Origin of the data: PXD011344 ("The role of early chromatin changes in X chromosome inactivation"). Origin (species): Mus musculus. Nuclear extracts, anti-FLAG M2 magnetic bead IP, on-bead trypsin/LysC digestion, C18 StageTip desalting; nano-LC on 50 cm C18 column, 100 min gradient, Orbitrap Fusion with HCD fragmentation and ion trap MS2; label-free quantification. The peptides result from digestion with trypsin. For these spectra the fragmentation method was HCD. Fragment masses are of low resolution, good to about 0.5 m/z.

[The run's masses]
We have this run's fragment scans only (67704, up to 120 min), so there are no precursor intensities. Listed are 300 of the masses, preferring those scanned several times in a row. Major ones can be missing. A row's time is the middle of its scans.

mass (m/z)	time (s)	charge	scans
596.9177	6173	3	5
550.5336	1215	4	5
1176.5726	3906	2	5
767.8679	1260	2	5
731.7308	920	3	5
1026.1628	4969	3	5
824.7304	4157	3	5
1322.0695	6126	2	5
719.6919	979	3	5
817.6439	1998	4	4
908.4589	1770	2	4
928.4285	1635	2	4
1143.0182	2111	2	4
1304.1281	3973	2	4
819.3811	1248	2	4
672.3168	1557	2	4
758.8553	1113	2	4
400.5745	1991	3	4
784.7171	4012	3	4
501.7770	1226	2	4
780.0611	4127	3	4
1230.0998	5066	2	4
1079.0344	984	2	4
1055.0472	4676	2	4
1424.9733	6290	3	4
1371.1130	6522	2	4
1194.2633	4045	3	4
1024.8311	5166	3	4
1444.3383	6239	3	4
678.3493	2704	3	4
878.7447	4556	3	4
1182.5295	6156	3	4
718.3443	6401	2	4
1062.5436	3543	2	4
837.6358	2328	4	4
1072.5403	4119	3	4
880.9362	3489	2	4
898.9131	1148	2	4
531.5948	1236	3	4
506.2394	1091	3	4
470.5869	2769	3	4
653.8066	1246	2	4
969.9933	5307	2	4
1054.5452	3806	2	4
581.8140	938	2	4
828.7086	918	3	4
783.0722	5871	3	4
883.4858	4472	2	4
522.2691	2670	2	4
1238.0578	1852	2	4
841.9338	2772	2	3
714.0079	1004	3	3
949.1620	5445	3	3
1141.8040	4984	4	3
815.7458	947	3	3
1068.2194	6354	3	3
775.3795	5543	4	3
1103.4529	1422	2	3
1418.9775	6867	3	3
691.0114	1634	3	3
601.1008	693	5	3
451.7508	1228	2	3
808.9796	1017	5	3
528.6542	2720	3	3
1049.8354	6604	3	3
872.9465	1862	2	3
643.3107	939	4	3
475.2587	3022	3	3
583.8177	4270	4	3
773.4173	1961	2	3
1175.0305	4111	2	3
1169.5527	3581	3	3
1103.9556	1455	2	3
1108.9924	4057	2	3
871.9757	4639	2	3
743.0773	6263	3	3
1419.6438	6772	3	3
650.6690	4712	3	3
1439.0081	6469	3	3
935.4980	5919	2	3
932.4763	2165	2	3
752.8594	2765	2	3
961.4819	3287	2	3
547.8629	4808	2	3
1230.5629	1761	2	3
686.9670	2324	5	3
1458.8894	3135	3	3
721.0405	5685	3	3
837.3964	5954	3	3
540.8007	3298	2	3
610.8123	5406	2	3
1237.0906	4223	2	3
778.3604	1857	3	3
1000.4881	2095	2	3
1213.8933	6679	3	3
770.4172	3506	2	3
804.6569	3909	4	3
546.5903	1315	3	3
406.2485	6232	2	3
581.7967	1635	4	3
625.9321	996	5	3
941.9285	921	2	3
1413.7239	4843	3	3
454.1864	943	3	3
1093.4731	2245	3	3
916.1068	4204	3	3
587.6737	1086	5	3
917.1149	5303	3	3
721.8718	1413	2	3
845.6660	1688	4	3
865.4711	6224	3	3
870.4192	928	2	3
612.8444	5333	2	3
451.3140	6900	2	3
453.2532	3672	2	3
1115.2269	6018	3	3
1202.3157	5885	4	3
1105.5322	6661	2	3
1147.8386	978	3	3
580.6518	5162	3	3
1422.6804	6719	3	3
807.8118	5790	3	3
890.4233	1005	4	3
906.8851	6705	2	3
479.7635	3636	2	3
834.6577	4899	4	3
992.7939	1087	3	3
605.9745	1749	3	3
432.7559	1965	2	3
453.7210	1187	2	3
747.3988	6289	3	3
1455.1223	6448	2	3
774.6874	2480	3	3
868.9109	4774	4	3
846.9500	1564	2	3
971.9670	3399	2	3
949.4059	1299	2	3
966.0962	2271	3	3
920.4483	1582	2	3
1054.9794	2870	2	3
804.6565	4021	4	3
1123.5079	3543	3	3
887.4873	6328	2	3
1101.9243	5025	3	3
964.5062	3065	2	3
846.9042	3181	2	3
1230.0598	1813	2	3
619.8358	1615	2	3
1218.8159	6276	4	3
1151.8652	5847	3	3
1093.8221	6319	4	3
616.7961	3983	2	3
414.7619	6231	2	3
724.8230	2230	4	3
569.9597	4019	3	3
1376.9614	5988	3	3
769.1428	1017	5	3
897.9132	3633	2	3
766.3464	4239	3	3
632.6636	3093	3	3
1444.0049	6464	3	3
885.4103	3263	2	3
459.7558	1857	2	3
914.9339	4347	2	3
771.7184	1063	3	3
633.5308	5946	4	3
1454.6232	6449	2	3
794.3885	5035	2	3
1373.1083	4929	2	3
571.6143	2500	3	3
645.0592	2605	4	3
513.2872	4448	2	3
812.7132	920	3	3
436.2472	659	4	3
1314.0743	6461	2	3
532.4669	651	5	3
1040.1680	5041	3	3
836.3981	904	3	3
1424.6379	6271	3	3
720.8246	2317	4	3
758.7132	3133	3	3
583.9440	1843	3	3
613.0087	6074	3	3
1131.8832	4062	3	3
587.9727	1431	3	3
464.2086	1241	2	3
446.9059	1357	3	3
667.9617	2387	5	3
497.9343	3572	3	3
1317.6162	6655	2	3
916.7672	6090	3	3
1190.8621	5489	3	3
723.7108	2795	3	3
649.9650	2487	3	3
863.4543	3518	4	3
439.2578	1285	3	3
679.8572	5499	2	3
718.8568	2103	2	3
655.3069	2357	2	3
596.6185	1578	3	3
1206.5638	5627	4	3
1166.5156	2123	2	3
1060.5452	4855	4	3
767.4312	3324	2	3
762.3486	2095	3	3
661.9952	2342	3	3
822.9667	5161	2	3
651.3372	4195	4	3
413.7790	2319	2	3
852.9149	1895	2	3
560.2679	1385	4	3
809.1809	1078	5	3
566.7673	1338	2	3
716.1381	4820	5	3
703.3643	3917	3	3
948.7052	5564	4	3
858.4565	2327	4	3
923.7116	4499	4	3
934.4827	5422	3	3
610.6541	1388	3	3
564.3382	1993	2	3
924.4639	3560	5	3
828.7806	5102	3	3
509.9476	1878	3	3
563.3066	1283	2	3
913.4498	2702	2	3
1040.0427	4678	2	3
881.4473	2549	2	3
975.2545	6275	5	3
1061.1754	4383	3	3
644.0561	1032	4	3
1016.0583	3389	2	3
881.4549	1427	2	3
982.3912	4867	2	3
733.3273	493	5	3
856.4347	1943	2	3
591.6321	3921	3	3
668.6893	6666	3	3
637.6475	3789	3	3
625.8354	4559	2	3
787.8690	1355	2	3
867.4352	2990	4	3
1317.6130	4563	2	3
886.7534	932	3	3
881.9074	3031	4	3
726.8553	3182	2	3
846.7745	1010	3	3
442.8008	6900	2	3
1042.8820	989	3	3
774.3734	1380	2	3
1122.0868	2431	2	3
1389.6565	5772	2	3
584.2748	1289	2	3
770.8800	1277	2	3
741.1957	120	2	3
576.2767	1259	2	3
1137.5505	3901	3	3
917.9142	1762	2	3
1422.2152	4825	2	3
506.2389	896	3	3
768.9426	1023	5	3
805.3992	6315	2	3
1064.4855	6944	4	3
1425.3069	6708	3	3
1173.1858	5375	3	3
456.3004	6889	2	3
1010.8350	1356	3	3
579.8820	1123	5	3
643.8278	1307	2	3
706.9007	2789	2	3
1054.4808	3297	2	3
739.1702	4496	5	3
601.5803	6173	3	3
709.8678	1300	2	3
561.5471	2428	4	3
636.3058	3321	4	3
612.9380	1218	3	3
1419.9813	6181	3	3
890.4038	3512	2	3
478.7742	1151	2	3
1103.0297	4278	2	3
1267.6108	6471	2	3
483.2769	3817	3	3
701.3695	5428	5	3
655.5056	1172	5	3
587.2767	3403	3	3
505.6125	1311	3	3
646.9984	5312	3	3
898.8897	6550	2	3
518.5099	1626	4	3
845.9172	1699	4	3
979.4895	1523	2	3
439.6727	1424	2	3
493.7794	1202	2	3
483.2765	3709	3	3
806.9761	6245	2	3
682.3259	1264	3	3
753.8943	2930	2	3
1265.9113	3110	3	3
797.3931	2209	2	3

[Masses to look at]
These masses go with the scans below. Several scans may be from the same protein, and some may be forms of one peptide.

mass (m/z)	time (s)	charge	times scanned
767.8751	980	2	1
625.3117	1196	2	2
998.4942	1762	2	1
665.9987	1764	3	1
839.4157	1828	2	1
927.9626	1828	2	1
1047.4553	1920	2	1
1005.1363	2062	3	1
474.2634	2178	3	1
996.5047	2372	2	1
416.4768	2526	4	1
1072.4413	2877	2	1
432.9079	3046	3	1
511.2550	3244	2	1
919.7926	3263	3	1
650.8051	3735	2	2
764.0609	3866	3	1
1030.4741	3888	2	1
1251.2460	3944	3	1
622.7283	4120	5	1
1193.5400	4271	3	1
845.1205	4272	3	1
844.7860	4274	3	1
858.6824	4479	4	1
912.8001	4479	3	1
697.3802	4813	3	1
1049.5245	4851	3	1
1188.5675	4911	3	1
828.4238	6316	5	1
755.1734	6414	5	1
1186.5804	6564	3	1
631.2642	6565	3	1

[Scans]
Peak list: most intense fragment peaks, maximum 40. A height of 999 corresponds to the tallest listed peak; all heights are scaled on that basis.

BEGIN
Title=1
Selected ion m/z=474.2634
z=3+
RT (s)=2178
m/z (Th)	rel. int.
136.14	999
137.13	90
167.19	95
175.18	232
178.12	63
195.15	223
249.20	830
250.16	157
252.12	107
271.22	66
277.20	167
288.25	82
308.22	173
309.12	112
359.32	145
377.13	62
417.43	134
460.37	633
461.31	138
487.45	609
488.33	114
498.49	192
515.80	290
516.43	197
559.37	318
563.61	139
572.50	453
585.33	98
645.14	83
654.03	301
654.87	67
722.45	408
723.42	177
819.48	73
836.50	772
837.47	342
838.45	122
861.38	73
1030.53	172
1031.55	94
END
Explained peaks: 175.18 y1 +R; 288.25 y2 +I; 359.32 y3 +A; 460.37 y4 +T; 559.37 y5 +V; 722.45 y6 +Y; 836.50 y7 +N; 487.45 y8 2+ +H; 1030.53 y9 +G; 515.80 y9 2+; 572.50 y10 2+ +L; 654.03 y11 2+ +Y; 277.20 b2 +LY; 861.38 b7; 271.22 y2-NH3; 819.48 y7-NH3; 249.20 a2; 136.14 imm(Y); 461.31 y4 13C; 723.42 y6 13C; 837.47 y7 13C; 1031.55 y9 13C
Rank 1: LYLGHNYVTAIR selected as M+1 - very likely; alternatively IYGNKTELLVDR - long shot
From: Serotransferrin (Tf, Q921I1)

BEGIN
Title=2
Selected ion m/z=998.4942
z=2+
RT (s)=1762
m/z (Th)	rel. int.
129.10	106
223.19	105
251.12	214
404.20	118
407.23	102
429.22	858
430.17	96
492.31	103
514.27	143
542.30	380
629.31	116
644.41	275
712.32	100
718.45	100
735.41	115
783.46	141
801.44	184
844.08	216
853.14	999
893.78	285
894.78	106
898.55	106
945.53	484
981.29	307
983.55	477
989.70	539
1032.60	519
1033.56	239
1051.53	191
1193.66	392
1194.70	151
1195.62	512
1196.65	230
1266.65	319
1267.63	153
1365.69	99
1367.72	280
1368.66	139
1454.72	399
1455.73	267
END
Explained peaks: 404.20 y3 +TQR; 735.41 y6 +TTE; 945.53 y8 +PI; 1032.60 y9 +S; 1195.62 y10 +Y; 1266.65 y11 +A; 1367.72 y12 +T; 1454.72 y13 +S; 853.14 y15 2+ +HL; 429.22 b3 +YQH; 542.30 b4 +L; 629.31 b5 +S; 801.44 b7 +TA; 1051.53 b9 +YS; 718.45 y6-NH3; 844.08 y15-H2O 2+; 712.32 b6-H2O; 783.46 b7-H2O; 514.27 a4; 989.70 prec-H2O 2+; 430.17 b3 13C; 1033.56 y9 13C; 1196.65 y10 13C; 1267.63 y11 13C; 1368.66 y12 13C; 1455.73 y13 13C
Rank 1: YQHLSTAYSPITTETQR - near certain
From: Dedicator of cytokinesis protein 6 (Dock6, Q8VDR9)

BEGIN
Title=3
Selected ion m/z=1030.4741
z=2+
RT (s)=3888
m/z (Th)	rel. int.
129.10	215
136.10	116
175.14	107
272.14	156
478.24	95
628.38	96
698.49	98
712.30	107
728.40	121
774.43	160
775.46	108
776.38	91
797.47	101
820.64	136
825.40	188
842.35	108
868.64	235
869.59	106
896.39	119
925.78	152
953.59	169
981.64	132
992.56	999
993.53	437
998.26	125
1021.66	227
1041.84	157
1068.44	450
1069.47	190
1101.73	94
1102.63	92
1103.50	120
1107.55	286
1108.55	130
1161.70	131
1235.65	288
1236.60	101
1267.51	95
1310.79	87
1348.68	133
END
Explained peaks: 175.14 y1 +R; 272.14 y2 +P; 992.56 y9; 1107.55 y10 +D; 1235.65 y11 +Q; 1348.68 y12 +L; 478.24 b4; 712.30 b6 +CM; 825.40 b7 +L; 953.59 b8 +Q; 1068.44 b9 +D; 797.47 a7; 1021.66 prec-H2O 2+; 136.10 imm(Y); 993.53 y9 13C; 1069.47 b9 13C; 1108.55 y10 13C; 1236.60 y11 13C
Rank 1: KAYDCMLQDPGSFNFAPR - very likely
From: Supervillin (Svil, Q8K4L3)

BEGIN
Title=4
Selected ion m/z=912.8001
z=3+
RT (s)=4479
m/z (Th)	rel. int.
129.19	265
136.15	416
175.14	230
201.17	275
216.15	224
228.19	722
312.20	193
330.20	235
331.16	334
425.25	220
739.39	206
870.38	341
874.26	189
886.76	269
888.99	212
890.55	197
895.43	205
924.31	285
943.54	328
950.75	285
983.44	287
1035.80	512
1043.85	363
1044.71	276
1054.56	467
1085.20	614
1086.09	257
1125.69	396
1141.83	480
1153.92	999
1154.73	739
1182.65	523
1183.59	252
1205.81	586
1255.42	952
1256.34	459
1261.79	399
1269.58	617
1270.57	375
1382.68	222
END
Explained peaks: 943.54 y8; 1035.80 y18 2+; 1085.20 y19 2+ +V; 1141.83 y20 2+ +L; 1205.81 y21 2+ +Q; 1255.42 y22 2+ +V; 228.19 b2 +VQ; 129.19 y1-H2O; 888.99 b16-NH3 2+ or b16-H2O 2+; 136.15 imm(Y)
Rank 1: VQVQLVAEREQALSELSQDVTCYK - very likely
From: Kinesin-like protein KIF20B (Kif20b, Q80WE4)

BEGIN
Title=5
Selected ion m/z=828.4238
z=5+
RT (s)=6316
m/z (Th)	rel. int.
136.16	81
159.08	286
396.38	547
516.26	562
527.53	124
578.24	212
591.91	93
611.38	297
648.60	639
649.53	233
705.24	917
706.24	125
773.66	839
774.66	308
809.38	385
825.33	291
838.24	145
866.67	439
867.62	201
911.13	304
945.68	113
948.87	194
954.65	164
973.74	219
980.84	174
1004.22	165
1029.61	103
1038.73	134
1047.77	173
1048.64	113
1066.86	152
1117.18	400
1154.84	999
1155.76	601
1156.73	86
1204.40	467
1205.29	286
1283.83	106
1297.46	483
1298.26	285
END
Explained peaks: 527.53 y8 2+; 591.91 y9 2+ +E; 648.60 y10 2+ +L; 773.66 y12 2+ +HI; 866.67 y13 2+ +W; 973.74 y15 2+ +DV; 1066.86 y17 2+ +SV; 954.65 b17 2+; 1004.22 b18 2+ +V; 1047.77 b19 2+ +S; 1154.84 b21 2+ +VD; 1204.40 b22 2+ +V; 1297.46 b23 2+ +W; 911.13 b24 3+ +H; 948.87 b25 3+ +I; 1029.61 b27 3+ +LE; 611.38 y5-NH3; 945.68 b17-H2O 2+; 1038.73 b19-H2O 2+; 396.38 y6 2+ or b8 2+; 136.16 imm(Y); 159.08 imm(W)
Rank 1: GYGLVEGDDRRQFEIATVSVDVWHILEFDYSRLPR - very likely
From: Supervillin (Svil, Q8K4L3)

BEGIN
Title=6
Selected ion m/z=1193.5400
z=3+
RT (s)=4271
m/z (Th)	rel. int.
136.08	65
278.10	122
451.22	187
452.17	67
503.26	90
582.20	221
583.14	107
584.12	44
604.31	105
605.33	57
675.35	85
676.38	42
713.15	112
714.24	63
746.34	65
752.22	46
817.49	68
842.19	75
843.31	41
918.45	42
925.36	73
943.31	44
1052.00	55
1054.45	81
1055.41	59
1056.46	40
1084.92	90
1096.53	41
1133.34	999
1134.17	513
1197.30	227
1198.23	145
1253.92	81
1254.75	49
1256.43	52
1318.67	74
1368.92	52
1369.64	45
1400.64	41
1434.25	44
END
Explained peaks: 503.26 y5; 604.31 y6 +T; 675.35 y7 +A; 746.34 y8 +A; 817.49 y9 +A; 918.45 y10 +T; 1084.92 y26 2+; 1133.34 y27 2+ +P; 1197.30 y28 2+ +K; 1253.92 y29 2+ +L; 1368.92 y31 2+ +TE; 452.17 b3 +[+43.0058]-MYN; 843.31 b6 +MME; 136.08 imm(Y); 676.38 y7 13C
Rank 1: [+43.0058]-MYNMMETELKPPGPQQASGGGGGGGNATAAATGGNQK - long shot
From: SRY (sex determining region Y)-box 2 (Sox2, Q60I23), if the peptide is right

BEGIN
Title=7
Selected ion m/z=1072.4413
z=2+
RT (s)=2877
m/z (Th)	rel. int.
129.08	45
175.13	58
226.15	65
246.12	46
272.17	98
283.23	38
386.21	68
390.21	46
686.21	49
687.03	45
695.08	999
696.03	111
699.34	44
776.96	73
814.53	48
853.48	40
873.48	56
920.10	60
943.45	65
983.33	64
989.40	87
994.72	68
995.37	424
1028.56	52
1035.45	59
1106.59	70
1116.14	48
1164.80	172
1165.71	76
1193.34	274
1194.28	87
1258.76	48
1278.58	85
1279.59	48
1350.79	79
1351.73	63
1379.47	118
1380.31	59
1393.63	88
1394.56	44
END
Explained peaks: 272.17 y2 +PR; 386.21 y3 +N; 699.34 y6 +AEL; 814.53 y7 +D; 943.45 y8 +E; 1106.59 y9 +Y; 1278.58 y11 +GD; 1393.63 y12 +D; 1279.59 y11 13C; 1394.56 y12 13C
Rank 1: SSESSCGLDGDYEDAELNPR - very likely
From: Breakpoint cluster region protein (Bcr, Q6PAJ1)

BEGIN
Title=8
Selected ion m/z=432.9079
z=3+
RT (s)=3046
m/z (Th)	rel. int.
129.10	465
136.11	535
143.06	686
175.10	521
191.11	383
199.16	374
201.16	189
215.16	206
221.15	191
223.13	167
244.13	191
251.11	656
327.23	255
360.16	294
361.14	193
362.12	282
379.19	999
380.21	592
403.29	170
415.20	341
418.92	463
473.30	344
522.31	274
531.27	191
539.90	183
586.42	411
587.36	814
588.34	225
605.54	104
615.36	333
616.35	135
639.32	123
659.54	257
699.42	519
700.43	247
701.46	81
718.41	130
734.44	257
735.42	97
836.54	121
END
Explained peaks: 175.10 y1 +R; 360.16 y3 +GQ; 473.30 y4 +L; 586.42 y5 +L; 699.42 y6 +L; 836.54 y7 +H; 418.92 y7 2+; 539.90 y9 2+ +EL; 605.54 y10 2+ +M; 191.11 a2; 700.43 y6 13C
Rank 1: SMELHLLLGQR - near certain
From: Dedicator of cytokinesis protein 6 (Dock6, Q8VDR9)

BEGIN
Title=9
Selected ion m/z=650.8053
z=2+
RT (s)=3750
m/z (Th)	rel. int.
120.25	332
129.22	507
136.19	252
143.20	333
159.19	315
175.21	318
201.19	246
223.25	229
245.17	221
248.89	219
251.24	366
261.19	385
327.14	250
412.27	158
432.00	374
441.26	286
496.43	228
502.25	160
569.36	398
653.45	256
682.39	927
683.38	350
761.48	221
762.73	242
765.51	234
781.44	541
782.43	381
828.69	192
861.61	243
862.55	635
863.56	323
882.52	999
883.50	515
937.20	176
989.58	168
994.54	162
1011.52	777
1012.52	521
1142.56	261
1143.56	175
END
Explained peaks: 175.21 y1 +R; 441.26 y3 +YC; 569.36 y4 +Q; 682.39 y5 +L; 781.44 y6 +V; 882.52 y7 +T; 1011.52 y8 +E; 1142.56 y9 +M; 159.19 b2 +SA; 261.19 y2-NH3; 994.54 y8-NH3; 502.25 b5-H2O; 136.19 imm(Y); 683.38 y5 13C; 883.50 y7 13C; 1012.52 y8 13C; 1143.56 y9 13C
Rank 1: SAMETVLQYCR - near certain
From: Supervillin (Svil, Q8K4L3)

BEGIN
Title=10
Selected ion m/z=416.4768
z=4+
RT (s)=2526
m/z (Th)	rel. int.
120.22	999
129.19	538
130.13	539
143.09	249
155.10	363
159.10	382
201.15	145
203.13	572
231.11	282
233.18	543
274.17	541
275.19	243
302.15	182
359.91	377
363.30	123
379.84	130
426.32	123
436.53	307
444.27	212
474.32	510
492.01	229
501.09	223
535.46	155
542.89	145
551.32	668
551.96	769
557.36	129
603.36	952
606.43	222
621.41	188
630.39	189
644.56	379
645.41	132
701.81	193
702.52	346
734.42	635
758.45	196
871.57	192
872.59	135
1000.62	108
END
Explained peaks: 474.32 y4; 630.39 y5 +R; 379.84 y6 2+ +K; 871.57 y7 +L; 436.53 y7 2+; 1000.62 y8 +E; 501.09 y8 2+; 551.32 y9 2+ +T; 644.56 y10 2+ +W; 701.81 y11 2+ +D; 129.19 y1-H2O; 492.01 y8-H2O 2+; 444.27 b7-H2O 2+; 233.18 a2; 758.45 y6 or y12 2+; 120.22 imm(F); 159.10 imm(W); 872.59 y7 13C
Rank 1: FLDWTELKRPTEK - near certain
From: Supervillin (Svil, Q8K4L3)

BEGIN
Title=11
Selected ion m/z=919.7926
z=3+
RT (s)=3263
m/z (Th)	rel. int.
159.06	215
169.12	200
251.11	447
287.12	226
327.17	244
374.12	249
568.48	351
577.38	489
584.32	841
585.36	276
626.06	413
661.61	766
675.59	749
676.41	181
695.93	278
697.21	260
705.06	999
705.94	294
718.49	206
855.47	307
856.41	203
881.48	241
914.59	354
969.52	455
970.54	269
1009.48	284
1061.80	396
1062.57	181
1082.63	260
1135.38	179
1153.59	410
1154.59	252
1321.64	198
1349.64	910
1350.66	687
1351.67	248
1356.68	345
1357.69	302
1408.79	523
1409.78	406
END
Explained peaks: 287.12 y2 +HM; 374.12 y3 +S; 584.32 y5 +PL; 697.21 y6 +L; 855.47 y8 +GT; 969.52 y9 +N; 1082.63 y10 +I; 1408.79 y14; 705.06 y14 2+; 251.11 b2 +LH; 718.49 b6; 881.48 b7 +Y; 1009.48 b8 +Q; 626.06 b11 2+ +SGP; 1349.64 b12 +V; 675.59 b12 2+; 695.93 y14-H2O 2+; 1321.64 a12; 577.38 b10 2+ or y11 2+; 1153.59 y11 or b10; 585.36 y5 13C; 856.41 y8 13C; 970.54 y9 13C; 1350.66 b12 13C; 1409.78 y14 13C
Rank 1: LHMAQHYQSGPVPGTAINGTLPLSHM - near certain
From: SRY (sex determining region Y)-box 2 (Sox2, Q60I23)

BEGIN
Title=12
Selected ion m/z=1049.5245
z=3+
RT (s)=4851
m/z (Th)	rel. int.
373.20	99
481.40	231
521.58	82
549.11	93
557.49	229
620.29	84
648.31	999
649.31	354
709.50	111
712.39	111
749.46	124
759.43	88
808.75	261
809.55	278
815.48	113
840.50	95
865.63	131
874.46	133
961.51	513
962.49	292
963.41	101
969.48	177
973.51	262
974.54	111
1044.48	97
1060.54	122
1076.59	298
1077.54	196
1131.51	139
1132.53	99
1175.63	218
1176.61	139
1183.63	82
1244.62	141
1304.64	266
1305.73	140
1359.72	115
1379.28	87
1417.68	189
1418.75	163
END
Explained peaks: 749.46 y6; 961.51 y8 +PD; 481.40 y8 2+; 1076.59 y9 +D; 1175.63 y10 +V; 1304.64 y11 +E; 1417.68 y12 +I; 709.50 y12 2+; 1044.48 y18 2+; 874.46 b7; 973.51 b8 +V; 1060.54 b9 +S; 1131.51 b10 +A; 1244.62 b11 +L; 1359.72 b12 +D; 865.63 b15 2+ +QEI; 620.29 a5; 373.20 y3-H2O or b6 2+; 648.31 b5 or y5; 962.49 y8 13C; 974.54 b8 13C; 1077.54 y9 13C; 1132.53 b10 13C; 1176.61 y10 13C; 1305.73 y11 13C; 1418.75 y12 13C
Rank 1: RDNYVPEVSALDQEIIEVDPDTKEMLK - near certain
From: Small ribosomal subunit protein eS17 (Rps17, P63276)

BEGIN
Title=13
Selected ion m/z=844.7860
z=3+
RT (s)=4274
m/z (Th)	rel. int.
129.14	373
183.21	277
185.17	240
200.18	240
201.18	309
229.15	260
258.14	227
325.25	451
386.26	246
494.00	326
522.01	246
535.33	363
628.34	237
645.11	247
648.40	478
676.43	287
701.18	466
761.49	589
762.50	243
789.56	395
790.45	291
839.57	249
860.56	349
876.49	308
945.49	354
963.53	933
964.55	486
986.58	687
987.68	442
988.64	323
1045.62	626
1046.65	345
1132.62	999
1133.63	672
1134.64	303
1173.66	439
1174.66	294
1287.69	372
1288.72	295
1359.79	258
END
Explained peaks: 535.33 y4; 648.40 y5 +L; 761.49 y6 +I; 860.56 y7 +V; 988.64 y8 +Q; 1045.62 y9 +G; 1132.62 y10 +S; 1359.79 y12 +NI; 676.43 b5; 789.56 b6 +I; 876.49 b7 +S; 963.53 b8 +S; 1173.66 b10 +PI; 1287.69 b11 +N; 701.18 b12 2+ +I; 129.14 y1-H2O; 258.14 y2-NH3; 386.26 y3-H2O; 945.49 b8-H2O; 522.01 b9-H2O 2+; 762.50 y6 13C; 964.55 b8 13C; 1046.65 y9 13C; 1133.63 y10 13C; 1174.66 b10 13C; 1288.72 b11 13C
Rank 1: LYRNEISSPINISGQVILMEQK - near certain
From: Kinesin-like protein KIF20B (Kif20b, Q80WE4)

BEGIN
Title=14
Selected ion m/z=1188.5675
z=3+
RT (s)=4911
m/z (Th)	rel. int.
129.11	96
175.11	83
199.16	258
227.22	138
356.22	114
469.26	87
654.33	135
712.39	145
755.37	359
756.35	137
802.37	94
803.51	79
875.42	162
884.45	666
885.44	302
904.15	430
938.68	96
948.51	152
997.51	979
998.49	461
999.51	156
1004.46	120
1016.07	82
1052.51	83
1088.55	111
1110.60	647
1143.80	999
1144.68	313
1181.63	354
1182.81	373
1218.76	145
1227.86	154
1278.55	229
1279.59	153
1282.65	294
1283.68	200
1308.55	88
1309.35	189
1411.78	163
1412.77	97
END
Explained peaks: 175.11 y1 +R; 654.33 y5; 755.37 y6 +T; 884.45 y7 +E; 997.51 y8 +I; 1110.60 y9 +I; 1181.63 y10 +A; 1282.65 y11 +T; 1411.78 y12 +E; 1143.80 y19 2+; 1308.55 y23 2+; 227.22 b2 +LL; 469.26 b5 +GGQ; 948.51 b9; 1278.55 b13; 1227.86 b23 2+; 802.37 b8-H2O; 1088.55 b11-H2O; 1218.76 b23-H2O 2+; 199.16 a2; 1182.81 prec-H2O 3+; 756.35 y6 13C; 885.44 y7 13C; 998.49 y8 13C; 1279.59 b13 13C; 1283.68 y11 13C; 1412.77 y12 13C
Rank 1: LLGGQTSYQSAGDPKEDELYETAIIETNCVYR - very likely
From: Supervillin (Svil, Q8K4L3)

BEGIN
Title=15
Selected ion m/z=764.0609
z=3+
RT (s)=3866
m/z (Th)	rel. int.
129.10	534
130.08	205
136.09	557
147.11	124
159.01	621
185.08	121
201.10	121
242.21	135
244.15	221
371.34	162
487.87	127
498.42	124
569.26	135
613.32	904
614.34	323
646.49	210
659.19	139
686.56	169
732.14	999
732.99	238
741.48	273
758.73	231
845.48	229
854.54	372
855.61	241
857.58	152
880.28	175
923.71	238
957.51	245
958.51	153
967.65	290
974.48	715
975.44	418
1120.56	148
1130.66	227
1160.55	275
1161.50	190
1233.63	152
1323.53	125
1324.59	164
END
Explained peaks: -
Rank 1: unidentified

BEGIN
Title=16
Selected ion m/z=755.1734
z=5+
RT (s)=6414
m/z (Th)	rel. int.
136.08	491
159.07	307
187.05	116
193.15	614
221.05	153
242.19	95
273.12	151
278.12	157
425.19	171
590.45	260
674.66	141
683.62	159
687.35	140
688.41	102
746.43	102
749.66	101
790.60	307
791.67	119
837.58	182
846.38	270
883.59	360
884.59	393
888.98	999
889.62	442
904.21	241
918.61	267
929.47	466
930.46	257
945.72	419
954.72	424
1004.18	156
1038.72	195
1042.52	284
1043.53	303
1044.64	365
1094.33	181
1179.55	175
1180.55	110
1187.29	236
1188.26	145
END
Relative to scan 5, the neutral mass is about 366.25 Da lighter. Recurring here: that scan's b17 2+ and b18 2+. Shifted by that mass, divided by the ion's charge: scan 5's y12 2+ to 590.45 (y9 2+ here), y13 2+ to 683.62 (y10 2+ here), y15 2+ to 790.60 (y12 2+ here), y17 2+ to 883.59 (y14 2+ here).
Explained peaks: 425.19 y3 +YSR; 687.35 y5 +FD; 929.47 y7 +LE; 1042.52 y8 +I; 1179.55 y9 +H; 590.45 y9 2+; 683.62 y10 2+ +W; 790.60 y12 2+ +DV; 883.59 y14 2+ +SV; 221.05 b2 +GY; 278.12 b3 +G; 954.72 b17 2+; 1004.18 b18 2+ +V; 945.72 b17-H2O 2+; 1038.72 b19-H2O 2+; 193.15 a2; 904.21 b16 2+ or y22 3+; 136.08 imm(Y); 159.07 imm(W); 930.46 y7 13C; 1180.55 y9 13C
Rank 1: GYGLVEGDDRRQFEIATVSVDVWHILEFDYSR - very likely
From: Supervillin (Svil, Q8K4L3)

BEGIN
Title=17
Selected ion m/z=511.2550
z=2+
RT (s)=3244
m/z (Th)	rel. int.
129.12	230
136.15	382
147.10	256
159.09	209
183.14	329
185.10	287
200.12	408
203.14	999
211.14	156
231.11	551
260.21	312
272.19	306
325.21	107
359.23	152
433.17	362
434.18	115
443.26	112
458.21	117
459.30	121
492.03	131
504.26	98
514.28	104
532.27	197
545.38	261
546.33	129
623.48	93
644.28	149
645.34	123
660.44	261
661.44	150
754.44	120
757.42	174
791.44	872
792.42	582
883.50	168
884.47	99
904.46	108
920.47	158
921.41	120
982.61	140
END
Explained peaks: 147.10 y1 +K; 260.21 y2 +L; 359.23 y3 +V; 545.38 y4 +W; 660.44 y5 +D; 791.44 y6 +M; 920.47 y7 +E; 231.11 b2 +TE; 129.12 y1-H2O; 203.14 a2; 159.09 imm(W)
Rank 1: TEMDWVLK - near certain
From: Heterogeneous nuclear ribonucleoprotein F (Hnrnpf, Q9Z2X1)

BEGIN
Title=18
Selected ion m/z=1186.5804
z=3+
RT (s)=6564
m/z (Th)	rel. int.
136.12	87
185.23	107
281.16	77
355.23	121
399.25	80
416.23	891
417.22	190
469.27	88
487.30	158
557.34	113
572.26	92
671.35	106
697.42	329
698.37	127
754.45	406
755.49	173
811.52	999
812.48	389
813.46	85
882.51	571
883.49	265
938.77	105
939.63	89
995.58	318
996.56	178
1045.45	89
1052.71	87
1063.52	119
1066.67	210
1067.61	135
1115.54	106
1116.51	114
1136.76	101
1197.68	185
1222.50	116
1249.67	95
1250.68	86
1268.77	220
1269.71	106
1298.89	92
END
Explained peaks: 416.23 y4; 487.30 y5 +A; 697.42 y7 +PL; 754.45 y8 +G; 811.52 y9 +G; 882.51 y10 +A; 995.58 y11 +I; 1066.67 y12 +A; 1197.68 y13 +M; 1268.77 y14 +A; 185.23 b2 +LA; 1063.52 b10; 1249.67 b12 +GE; 1052.71 b21 2+; 399.25 y4-NH3; 469.27 y5-H2O; 1045.45 b10-H2O; 1136.76 b23-H2O 2+; 417.22 y4 13C; 698.37 y7 13C; 755.49 y8 13C; 812.48 y9 13C; 883.49 y10 13C; 996.56 y11 13C; 1067.61 y12 13C; 1269.71 y14 13C
Rank 1: LASMLDSDTEGEGDIGSTINPSVAMAIAGGPLAPGSR - very likely
From: Dedicator of cytokinesis protein 6 (Dock6, Q8VDR9)

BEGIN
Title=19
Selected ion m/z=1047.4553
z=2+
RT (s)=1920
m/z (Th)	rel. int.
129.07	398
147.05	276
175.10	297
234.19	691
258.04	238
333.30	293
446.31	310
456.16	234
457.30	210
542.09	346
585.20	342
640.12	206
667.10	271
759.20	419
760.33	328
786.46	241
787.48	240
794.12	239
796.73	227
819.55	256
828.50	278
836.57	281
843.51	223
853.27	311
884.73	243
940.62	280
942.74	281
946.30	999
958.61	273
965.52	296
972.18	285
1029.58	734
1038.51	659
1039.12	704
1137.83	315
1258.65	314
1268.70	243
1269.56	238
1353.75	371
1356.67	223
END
Explained peaks: 147.05 y1 +K; 234.19 y2 +S; 333.30 y3 +V; 446.31 y4 +L; 836.57 y7 +DQF; 965.52 y8 +E; 1268.70 y11 +SES; 1258.65 b13; 129.07 y1-H2O; 819.55 y7-NH3; 258.04 b3-H2O; 1038.51 prec-H2O 2+; 1269.56 y11 13C
Rank 1: TSSSSSDSSSESEDQFLVSK - very likely
From: Coilin (Coil, Q5SU73)

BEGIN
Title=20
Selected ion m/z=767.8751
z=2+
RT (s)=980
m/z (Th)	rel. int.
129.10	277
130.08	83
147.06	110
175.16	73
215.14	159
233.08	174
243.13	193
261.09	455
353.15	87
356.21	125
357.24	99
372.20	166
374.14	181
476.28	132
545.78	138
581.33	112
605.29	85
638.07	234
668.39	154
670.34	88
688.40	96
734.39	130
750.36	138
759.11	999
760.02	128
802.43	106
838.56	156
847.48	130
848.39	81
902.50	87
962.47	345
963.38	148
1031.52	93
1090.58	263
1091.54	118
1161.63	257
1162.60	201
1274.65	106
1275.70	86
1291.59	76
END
Explained peaks: 147.06 y1 +K; 476.28 y5; 605.29 y6 +E; 734.39 y7 +E; 847.48 y8 +L; 962.47 y9 +D; 1090.58 y10 +K; 545.78 y10 2+; 1161.63 y11 +A; 581.33 y11 2+; 374.14 b3 +EML; 688.40 b6 +AKD; 129.10 y1-H2O; 372.20 y4-NH3; 356.21 b3-H2O; 670.34 b6-H2O; 233.08 a2; 902.50 a8; 1031.52 a9; 243.13 b2-H2O or y3-H2O; 261.09 b2 or y3; 638.07 y12 2+ or b11 2+; 1274.65 y12 or b11; 759.11 prec-H2O 2+; 848.39 y8 13C; 963.38 y9 13C; 1091.54 y10 13C; 1162.60 y11 13C
Rank 1: EMLAKDLEESQGGK - near certain
From: Kazrin (Kazn, Q69ZS8)

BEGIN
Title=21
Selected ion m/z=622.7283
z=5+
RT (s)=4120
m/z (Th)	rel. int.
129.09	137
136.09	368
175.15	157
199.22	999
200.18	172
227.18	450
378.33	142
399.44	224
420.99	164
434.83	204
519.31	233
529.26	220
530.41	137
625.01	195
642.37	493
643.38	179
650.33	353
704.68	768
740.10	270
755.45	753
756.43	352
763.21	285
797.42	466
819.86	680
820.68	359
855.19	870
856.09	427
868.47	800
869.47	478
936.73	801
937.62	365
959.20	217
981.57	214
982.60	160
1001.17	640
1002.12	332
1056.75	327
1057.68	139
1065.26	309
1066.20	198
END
Explained peaks: 175.15 y1 +R; 519.31 y4 +ESK; 650.33 y5 +M; 797.42 y6 +F; 399.44 y6 2+; 740.10 y12 2+; 855.19 y14 2+ +TE; 936.73 y15 2+ +Y; 625.01 y15 3+; 1001.17 y16 2+ +E; 1065.26 y17 2+ +Q; 227.18 b2 +LL; 755.45 b7; 378.33 b7 2+; 981.57 b9 +LL; 199.22 a2; 434.83 b8 2+ or y7 2+; 868.47 y7 or b8; 136.09 imm(Y); 756.43 b7 13C; 982.60 b9 13C
Rank 1: LLAARDDLLQEYTEQRLNVAFMESKR - very likely
From: Supervillin (Svil, Q8K4L3)

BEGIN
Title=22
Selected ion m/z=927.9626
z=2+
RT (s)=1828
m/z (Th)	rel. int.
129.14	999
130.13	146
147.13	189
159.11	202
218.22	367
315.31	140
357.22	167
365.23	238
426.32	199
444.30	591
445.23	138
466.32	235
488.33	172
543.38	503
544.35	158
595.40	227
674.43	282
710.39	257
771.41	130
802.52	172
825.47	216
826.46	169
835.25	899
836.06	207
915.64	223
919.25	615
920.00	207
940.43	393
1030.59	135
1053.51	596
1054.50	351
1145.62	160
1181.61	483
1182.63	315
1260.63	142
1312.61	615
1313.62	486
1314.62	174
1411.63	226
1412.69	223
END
Explained peaks: 147.13 y1 +K; 218.22 y2 +A; 365.23 y3 +F; 466.32 y4 +T; 595.40 y5 +E; 710.39 y6 +D; 825.47 y7 +D; 940.43 y8 +D; 1053.51 y9 +L; 1181.61 y10 +K; 1312.61 y11 +M; 1411.63 y12 +V; 835.25 y14 2+ +KE; 315.31 b3 +SVK; 444.30 b4 +E; 543.38 b5 +V; 674.43 b6 +M; 802.52 b7 +K; 915.64 b8 +L; 1030.59 b9 +D; 1145.62 b10 +D; 1260.63 b11 +D; 129.14 y1-H2O; 426.32 b4-H2O; 159.11 a2; 919.25 prec-H2O 2+; 445.23 b4 13C; 544.35 b5 13C; 1054.50 y9 13C; 1182.63 y10 13C; 1313.62 y11 13C; 1412.69 y12 13C
Rank 1: SVKEVMKLDDDETFAK - near certain
From: Supervillin (Svil, Q8K4L3)

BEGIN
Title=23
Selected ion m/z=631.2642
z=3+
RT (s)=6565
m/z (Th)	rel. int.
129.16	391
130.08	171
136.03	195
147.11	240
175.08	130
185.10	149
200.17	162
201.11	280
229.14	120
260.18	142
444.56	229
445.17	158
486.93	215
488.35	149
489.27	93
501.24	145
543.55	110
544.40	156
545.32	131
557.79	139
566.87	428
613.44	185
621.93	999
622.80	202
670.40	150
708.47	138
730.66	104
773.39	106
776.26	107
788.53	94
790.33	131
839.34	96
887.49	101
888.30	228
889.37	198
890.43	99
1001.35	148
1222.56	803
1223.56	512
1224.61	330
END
Explained peaks: 175.08 y1 +R; 887.49 y8; 566.87 b14 2+; 445.17 y5-H3PO4; 670.40 b9-NH3; 200.17 a3
Rank 1: LGGSGGSNGSSSGKTDS[+79.9663]GGSR - long shot; alternatively LGGSGGSNGSSSGKTDSGGS[+79.9663]R - long shot
From: RNA-binding protein 15 (Rbm15, Q0VBL3), if the peptide is right

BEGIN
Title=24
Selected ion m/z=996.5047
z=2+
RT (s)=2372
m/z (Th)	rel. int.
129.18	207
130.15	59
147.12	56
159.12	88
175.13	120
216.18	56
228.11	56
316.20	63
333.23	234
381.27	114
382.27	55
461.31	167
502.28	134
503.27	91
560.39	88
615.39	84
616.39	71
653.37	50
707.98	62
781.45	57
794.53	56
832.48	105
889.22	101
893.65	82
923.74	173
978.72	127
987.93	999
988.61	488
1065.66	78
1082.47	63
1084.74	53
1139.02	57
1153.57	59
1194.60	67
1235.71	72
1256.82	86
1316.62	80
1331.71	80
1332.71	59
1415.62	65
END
Explained peaks: 147.12 y1 +K; 333.23 y2 +W; 461.31 y3 +K; 560.39 y4 +V; 893.65 y7 +AYV; 1065.66 y9 +GD; 1194.60 y10 +E; 1331.71 y11 +H; 832.48 y14 2+ +GQF; 889.22 y15 2+ +I; 216.18 b2 +QS; 129.18 y1-H2O; 316.20 y2-NH3; 781.45 b7-NH3; 1082.47 b10-NH3; 1153.57 b11-NH3; 1316.62 b12-NH3; 1415.62 b13-NH3; 923.74 y16-H2O 2+ or b16 2+; 987.93 prec-H2O 2+; 159.12 imm(W); 1332.71 y11 13C
Rank 1: QSIGQFHEGDAYVVKWK - near certain
From: Supervillin (Svil, Q8K4L3)

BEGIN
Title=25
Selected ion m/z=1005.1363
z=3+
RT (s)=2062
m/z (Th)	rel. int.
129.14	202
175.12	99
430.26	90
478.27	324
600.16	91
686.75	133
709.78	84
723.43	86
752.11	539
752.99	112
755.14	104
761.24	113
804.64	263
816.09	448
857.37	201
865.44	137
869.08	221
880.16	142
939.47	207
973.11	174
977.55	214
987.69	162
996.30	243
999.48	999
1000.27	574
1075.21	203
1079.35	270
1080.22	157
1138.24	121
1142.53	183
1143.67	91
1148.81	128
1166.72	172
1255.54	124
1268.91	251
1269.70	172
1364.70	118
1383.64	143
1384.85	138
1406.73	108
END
Explained peaks: 175.12 y1 +R; 478.27 y4 +GFV; 865.44 y8; 1406.73 y14; 816.09 y16 2+ +HS; 880.16 y17 2+ +K; 1079.35 y20 2+ +WVL; 857.37 b7; 1142.53 b9 +WV; 1255.54 b10 +L; 1383.64 b11 +K; 804.64 b13 2+ +HS; 1075.21 b19 2+; 1268.91 b23 2+; 973.11 b17-H2O 2+; 752.11 y21-H2O 3+ or b12-H2O 2+; 999.48 prec-H2O 3+; 1143.67 b9 13C
Rank 1: SHRTEMDWVLKHSGPNSADSANDGFVR - very likely
From: Heterogeneous nuclear ribonucleoprotein F (Hnrnpf, Q9Z2X1)

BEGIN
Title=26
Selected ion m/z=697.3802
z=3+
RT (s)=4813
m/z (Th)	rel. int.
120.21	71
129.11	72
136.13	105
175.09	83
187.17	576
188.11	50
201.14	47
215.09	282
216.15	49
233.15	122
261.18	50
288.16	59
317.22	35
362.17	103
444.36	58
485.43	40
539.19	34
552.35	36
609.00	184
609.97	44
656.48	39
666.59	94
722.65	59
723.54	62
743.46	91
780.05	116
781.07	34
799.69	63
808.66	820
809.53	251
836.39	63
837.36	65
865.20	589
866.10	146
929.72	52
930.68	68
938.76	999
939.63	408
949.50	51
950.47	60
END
Explained peaks: 175.09 y1 +R; 444.36 y3 +LR; 552.35 y9 2+; 609.00 y10 2+ +I; 666.59 y11 2+ +D; 780.05 y13 2+ +NL; 808.66 y14 2+ +G; 865.20 y15 2+ +L; 938.76 y16 2+ +F; 215.09 b2 +TL; 362.17 b3 +F; 485.43 b9-H2O 2+; 949.50 b17-H2O 2+; 187.17 a2; 120.21 imm(F)
Rank 1: TLFLGNLDITVTENDLRR - near certain
From: RNA-binding protein 15 (Rbm15, Q0VBL3)

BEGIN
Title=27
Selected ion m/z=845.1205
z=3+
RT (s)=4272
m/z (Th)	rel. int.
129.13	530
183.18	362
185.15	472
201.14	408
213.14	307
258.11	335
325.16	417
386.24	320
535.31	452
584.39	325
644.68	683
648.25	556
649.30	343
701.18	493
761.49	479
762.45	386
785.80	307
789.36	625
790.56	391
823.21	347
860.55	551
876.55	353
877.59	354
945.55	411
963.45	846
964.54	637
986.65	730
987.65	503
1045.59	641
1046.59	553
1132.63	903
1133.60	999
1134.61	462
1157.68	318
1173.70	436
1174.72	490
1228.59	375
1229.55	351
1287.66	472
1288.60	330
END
Explained peaks: 535.31 y4; 648.25 y5 +L; 761.49 y6 +I; 860.55 y7 +V; 1045.59 y9 +GQ; 1132.63 y10 +S; 785.80 y14 2+; 789.36 b6; 876.55 b7 +S; 963.45 b8 +S; 1173.70 b10 +PI; 1287.66 b11 +N; 644.68 b11 2+; 701.18 b12 2+ +I; 129.13 y1-H2O; 945.55 b8-H2O; 790.56 b6 13C; 964.54 b8 13C; 1288.60 b11 13C
Rank 1: LYRNEISSPINISGQVILMEQK selected as M+1 - likely; alternatively LYRNEISSPIN[+0.9840]ISGQVILMEQK - long shot; alternatively LYRNEISSPINISGQ[+0.9840]VILMEQK - long shot
From: Kinesin-like protein KIF20B (Kif20b, Q80WE4)

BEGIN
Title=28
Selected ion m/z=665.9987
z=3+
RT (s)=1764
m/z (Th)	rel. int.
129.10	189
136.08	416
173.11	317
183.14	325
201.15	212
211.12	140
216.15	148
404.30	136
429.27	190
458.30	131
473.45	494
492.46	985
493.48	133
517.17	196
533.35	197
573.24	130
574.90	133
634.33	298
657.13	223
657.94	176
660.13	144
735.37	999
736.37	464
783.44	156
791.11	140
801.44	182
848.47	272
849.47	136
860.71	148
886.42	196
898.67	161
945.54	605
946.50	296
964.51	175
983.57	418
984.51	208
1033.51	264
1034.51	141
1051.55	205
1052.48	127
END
Same neutral mass as scan 2, at another charge and at about the same time. Recurring here: scan 2's b3, b7, b9, y3, y6 and y8.
Explained peaks: 404.30 y3 +TQR; 533.35 y4 +E; 634.33 y5 +T; 735.37 y6 +T; 848.47 y7 +I; 945.54 y8 +P; 473.45 y8 2+; 429.27 b3 +YQH; 801.44 b7; 964.51 b8 +Y; 1051.55 b9 +S; 574.90 b10 2+ +P; 783.44 b7-H2O; 1033.51 b9-H2O; 517.17 y9 2+ or b9-H2O 2+; 660.13 prec-H2O 3+; 136.08 imm(Y); 736.37 y6 13C; 849.47 y7 13C; 1034.51 b9-H2O 13C; 1052.48 b9 13C
Rank 1: YQHLSTAYSPITTETQR - near certain
From: Dedicator of cytokinesis protein 6 (Dock6, Q8VDR9)

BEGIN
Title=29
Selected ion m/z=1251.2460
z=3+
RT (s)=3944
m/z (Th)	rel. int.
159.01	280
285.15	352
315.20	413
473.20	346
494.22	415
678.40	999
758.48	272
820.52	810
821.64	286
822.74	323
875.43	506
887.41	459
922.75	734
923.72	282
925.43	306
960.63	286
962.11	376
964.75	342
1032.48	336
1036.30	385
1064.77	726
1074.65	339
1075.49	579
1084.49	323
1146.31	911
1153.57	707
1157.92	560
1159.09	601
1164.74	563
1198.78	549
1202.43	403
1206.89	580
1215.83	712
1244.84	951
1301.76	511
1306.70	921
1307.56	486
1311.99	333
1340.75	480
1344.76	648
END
Explained peaks: 494.22 y4; 678.40 y6 +PS; 822.74 y15 2+; 922.75 y17 2+ +AE; 1036.30 y19 2+ +NL; 1157.92 y22 2+ +SGV; 315.20 b4; 1244.84 prec-H2O 3+; 159.01 imm(W)
Rank 1: GGLSWGSTDSDSGNDSGVNLAEERQPSSPALPSPYSK selected as M+2 - long shot; alternatively GGLSWGSTDSDSGNDSGVNLAEERQ[+0.9840]PSSPALPSPYSK selected as M+1 - long shot
From: Kinesin-like protein KIF26A (Kif26a, Q52KG5), if the peptide is right

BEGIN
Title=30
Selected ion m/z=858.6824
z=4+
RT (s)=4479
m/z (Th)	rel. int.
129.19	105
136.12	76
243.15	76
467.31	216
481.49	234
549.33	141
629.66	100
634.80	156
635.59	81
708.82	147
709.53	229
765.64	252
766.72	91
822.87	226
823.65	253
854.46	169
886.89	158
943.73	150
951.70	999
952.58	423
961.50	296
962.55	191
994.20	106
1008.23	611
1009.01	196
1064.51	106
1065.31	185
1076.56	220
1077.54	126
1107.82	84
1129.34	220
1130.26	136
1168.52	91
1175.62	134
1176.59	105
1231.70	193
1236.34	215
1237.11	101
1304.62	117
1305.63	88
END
Relative to scan 12, the neutral mass is about 285.15 Da heavier. Recurring here: that scan's y8, y8 2+, y9, y10 and y11. Shifted by that mass, divided by the ion's charge: that scan's b15 2+ to 1008.23 (b17 2+ here).
Explained peaks: 961.50 y8; 481.49 y8 2+; 1076.56 y9 +D; 1175.62 y10 +V; 1304.62 y11 +E; 467.31 b7 2+; 708.82 b12 2+; 765.64 b13 2+ +L; 822.87 b14 2+ +D; 549.33 b14 3+; 886.89 b15 2+ +Q; 951.70 b16 2+ +E; 634.80 b16 3+; 1008.23 b17 2+ +I; 1064.51 b18 2+ +I; 1129.34 b19 2+ +E; 1236.34 b21 2+ +VD; 129.19 y1-H2O; 243.15 y2-NH3; 854.46 prec-H2O 4+; 136.12 imm(Y); 962.55 y8 13C; 1077.54 y9 13C; 1176.59 y10 13C; 1305.63 y11 13C
Rank 1: ERRDNYVPEVSALDQEIIEVDPDTKEMLK - very likely
From: Small ribosomal subunit protein eS17 (Rps17, P63276)

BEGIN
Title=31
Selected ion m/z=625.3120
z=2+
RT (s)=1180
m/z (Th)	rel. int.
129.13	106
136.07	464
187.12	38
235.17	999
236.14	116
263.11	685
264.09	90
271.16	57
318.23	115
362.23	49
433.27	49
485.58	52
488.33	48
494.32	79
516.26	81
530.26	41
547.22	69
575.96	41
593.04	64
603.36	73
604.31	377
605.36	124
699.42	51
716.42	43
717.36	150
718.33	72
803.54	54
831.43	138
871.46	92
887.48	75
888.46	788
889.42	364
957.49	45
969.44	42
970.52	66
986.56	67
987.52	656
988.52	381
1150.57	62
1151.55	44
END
Explained peaks: 362.23 y3 +QSK; 987.52 y8; 494.32 y8 2+; 1150.57 y9 +Y; 575.96 y9 2+; 263.11 b2 +VY; 604.31 b5 +EDP; 718.33 b6 +N; 888.46 b7 +R[+14.0157]; 129.13 y1-H2O; 969.44 y8-H2O; 970.52 y8-NH3; 871.46 b7-NH3; 235.17 a2; 136.07 imm(Y); 605.36 b5 13C; 889.42 b7 13C; 988.52 y8 13C; 1151.55 y9 13C
Rank 1: VYEDPNR[+14.0157]QSK - long shot
From: Inactive protein-arginine deiminase type-6 (Padi6, Q8K3V4), if the peptide is right

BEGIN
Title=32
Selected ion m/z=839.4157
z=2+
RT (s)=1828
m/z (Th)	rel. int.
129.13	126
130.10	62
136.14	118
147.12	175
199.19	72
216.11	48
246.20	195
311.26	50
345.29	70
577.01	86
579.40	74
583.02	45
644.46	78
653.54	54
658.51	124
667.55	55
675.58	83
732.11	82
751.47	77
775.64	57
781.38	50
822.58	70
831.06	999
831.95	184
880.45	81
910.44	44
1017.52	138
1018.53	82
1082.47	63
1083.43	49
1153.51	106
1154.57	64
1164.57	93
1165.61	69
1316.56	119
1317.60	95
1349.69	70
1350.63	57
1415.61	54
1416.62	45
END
Relative to scan 24, the neutral mass is about 314.18 Da lighter. The peaks in common include that scan's b2 and y1. Shifted by that mass: that scan's y4 to 246.20 (y2 here), y7 to 579.40 (y5 here), y9 to 751.47 (y7 here), y10 to 880.45 (y8 here), y11 to 1017.52 (y9 here).
Explained peaks: 147.12 y1 +K; 246.20 y2 +V; 345.29 y3 +V; 579.40 y5 +AY; 751.47 y7 +GD; 880.45 y8 +E; 1017.52 y9 +H; 1164.57 y10 +F; 583.02 y10 2+; 1349.69 y12 +GQ; 675.58 y12 2+; 732.11 y13 2+ +I; 775.64 y14 2+ +S; 216.11 b2 +QS; 129.13 y1-H2O; 199.19 b2-NH3; 311.26 b3-H2O; 644.46 b6-NH3; 781.38 b7-NH3; 910.44 b8-NH3; 1082.47 b10-NH3; 1153.51 b11-NH3; 577.01 b11-H2O 2+; 1316.56 b12-NH3; 658.51 b12-H2O 2+; 1415.61 b13-NH3; 136.14 imm(Y); 1018.53 y9 13C; 1083.43 b10-NH3 13C; 1154.57 b11-NH3 13C; 1165.61 y10 13C; 1317.60 b12-NH3 13C; 1350.63 y12 13C; 1416.62 b13-NH3 13C
Rank 1: QSIGQFHEGDAYVVK - near certain
From: Supervillin (Svil, Q8K4L3)

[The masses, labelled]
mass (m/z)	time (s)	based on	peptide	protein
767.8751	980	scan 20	EMLAKDLEESQGGK	Kazn
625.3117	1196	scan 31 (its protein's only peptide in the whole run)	VYEDPNR[+14.0157]QSK (only a guess)	Padi6, if the peptide is right (rests on one peptide)
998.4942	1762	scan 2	YQHLSTAYSPITTETQR	Dock6
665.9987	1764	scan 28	YQHLSTAYSPITTETQR	Dock6
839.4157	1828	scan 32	QSIGQFHEGDAYVVK	Svil
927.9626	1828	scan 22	SVKEVMKLDDDETFAK	Svil
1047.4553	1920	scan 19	TSSSSSDSSSESEDQFLVSK	Coil
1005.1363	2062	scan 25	SHRTEMDWVLKHSGPNSADSANDGFVR	Hnrnpf
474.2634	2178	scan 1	LYLGHNYVTAIR selected as M+1	Tf
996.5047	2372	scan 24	QSIGQFHEGDAYVVKWK	Svil
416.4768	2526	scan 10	FLDWTELKRPTEK	Svil
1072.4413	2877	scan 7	SSESSCGLDGDYEDAELNPR	Bcr
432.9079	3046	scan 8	SMELHLLLGQR	Dock6
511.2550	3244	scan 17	TEMDWVLK	Hnrnpf
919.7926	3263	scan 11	LHMAQHYQSGPVPGTAINGTLPLSHM	Sox2
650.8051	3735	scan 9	SAMETVLQYCR	Svil
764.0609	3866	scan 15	unassigned	-
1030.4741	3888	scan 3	KAYDCMLQDPGSFNFAPR	Svil
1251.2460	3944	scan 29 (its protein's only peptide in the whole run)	GGLSWGSTDSDSGNDSGVNLAEERQPSSPALPSPYSK selected as M+2 (only a guess)	Kif26a, if the peptide is right (rests on one peptide)
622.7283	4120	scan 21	LLAARDDLLQEYTEQRLNVAFMESKR	Svil
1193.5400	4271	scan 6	[+43.0058]-MYNMMETELKPPGPQQASGGGGGGGNATAAATGGNQK (only a guess)	Sox2, if the peptide is right
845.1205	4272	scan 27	LYRNEISSPINISGQVILMEQK selected as M+1 (modification uncertain)	Kif20b
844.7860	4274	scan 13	LYRNEISSPINISGQVILMEQK	Kif20b
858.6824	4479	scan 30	ERRDNYVPEVSALDQEIIEVDPDTKEMLK	Rps17
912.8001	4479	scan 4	VQVQLVAEREQALSELSQDVTCYK	Kif20b
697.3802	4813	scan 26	TLFLGNLDITVTENDLRR	Rbm15
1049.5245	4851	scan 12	RDNYVPEVSALDQEIIEVDPDTKEMLK	Rps17
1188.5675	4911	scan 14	LLGGQTSYQSAGDPKEDELYETAIIETNCVYR	Svil
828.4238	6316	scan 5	GYGLVEGDDRRQFEIATVSVDVWHILEFDYSRLPR	Svil
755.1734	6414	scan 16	GYGLVEGDDRRQFEIATVSVDVWHILEFDYSR	Svil
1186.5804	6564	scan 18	LASMLDSDTEGEGDIGSTINPSVAMAIAGGPLAPGSR	Dock6
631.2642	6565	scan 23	LGGSGGSNGSSSGKTDS[+79.9663]GGSR (only a guess)	Rbm15, if the peptide is right

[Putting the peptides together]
- Scans 2, 8, 18 and 28: 3 peptides of Dedicator of cytokinesis protein 6 (Dock6, Q8VDR9). These scans cover residues 127-143, 974-984 and 1225-1261 of its 2080 residues.
- Scans 3, 5, 9, 10, 14, 16, 21, 22, 24 and 32: 10 peptides of Supervillin (Svil, Q8K4L3). These scans cover residues 1251-1266, 1323-1348, 1492-1523, 1635-1647, 1691-1742, 1941-1958 and 2038-2048 of its 2170 residues.
- Scans 4, 13 and 27: 2 peptides of Kinesin-like protein KIF20B (Kif20b, Q80WE4). These scans cover residues 1091-1114 and 1734-1755 of its 1774 residues.
- Scans 12 and 30: 2 peptides of Small ribosomal subunit protein eS17 (Rps17, P63276). These scans cover residues 79-107 of its 135 residues.
- Scans 17 and 25: 2 peptides of Heterogeneous nuclear ribonucleoprotein F (Hnrnpf, Q9Z2X1). These scans cover residues 88-114 of its 415 residues.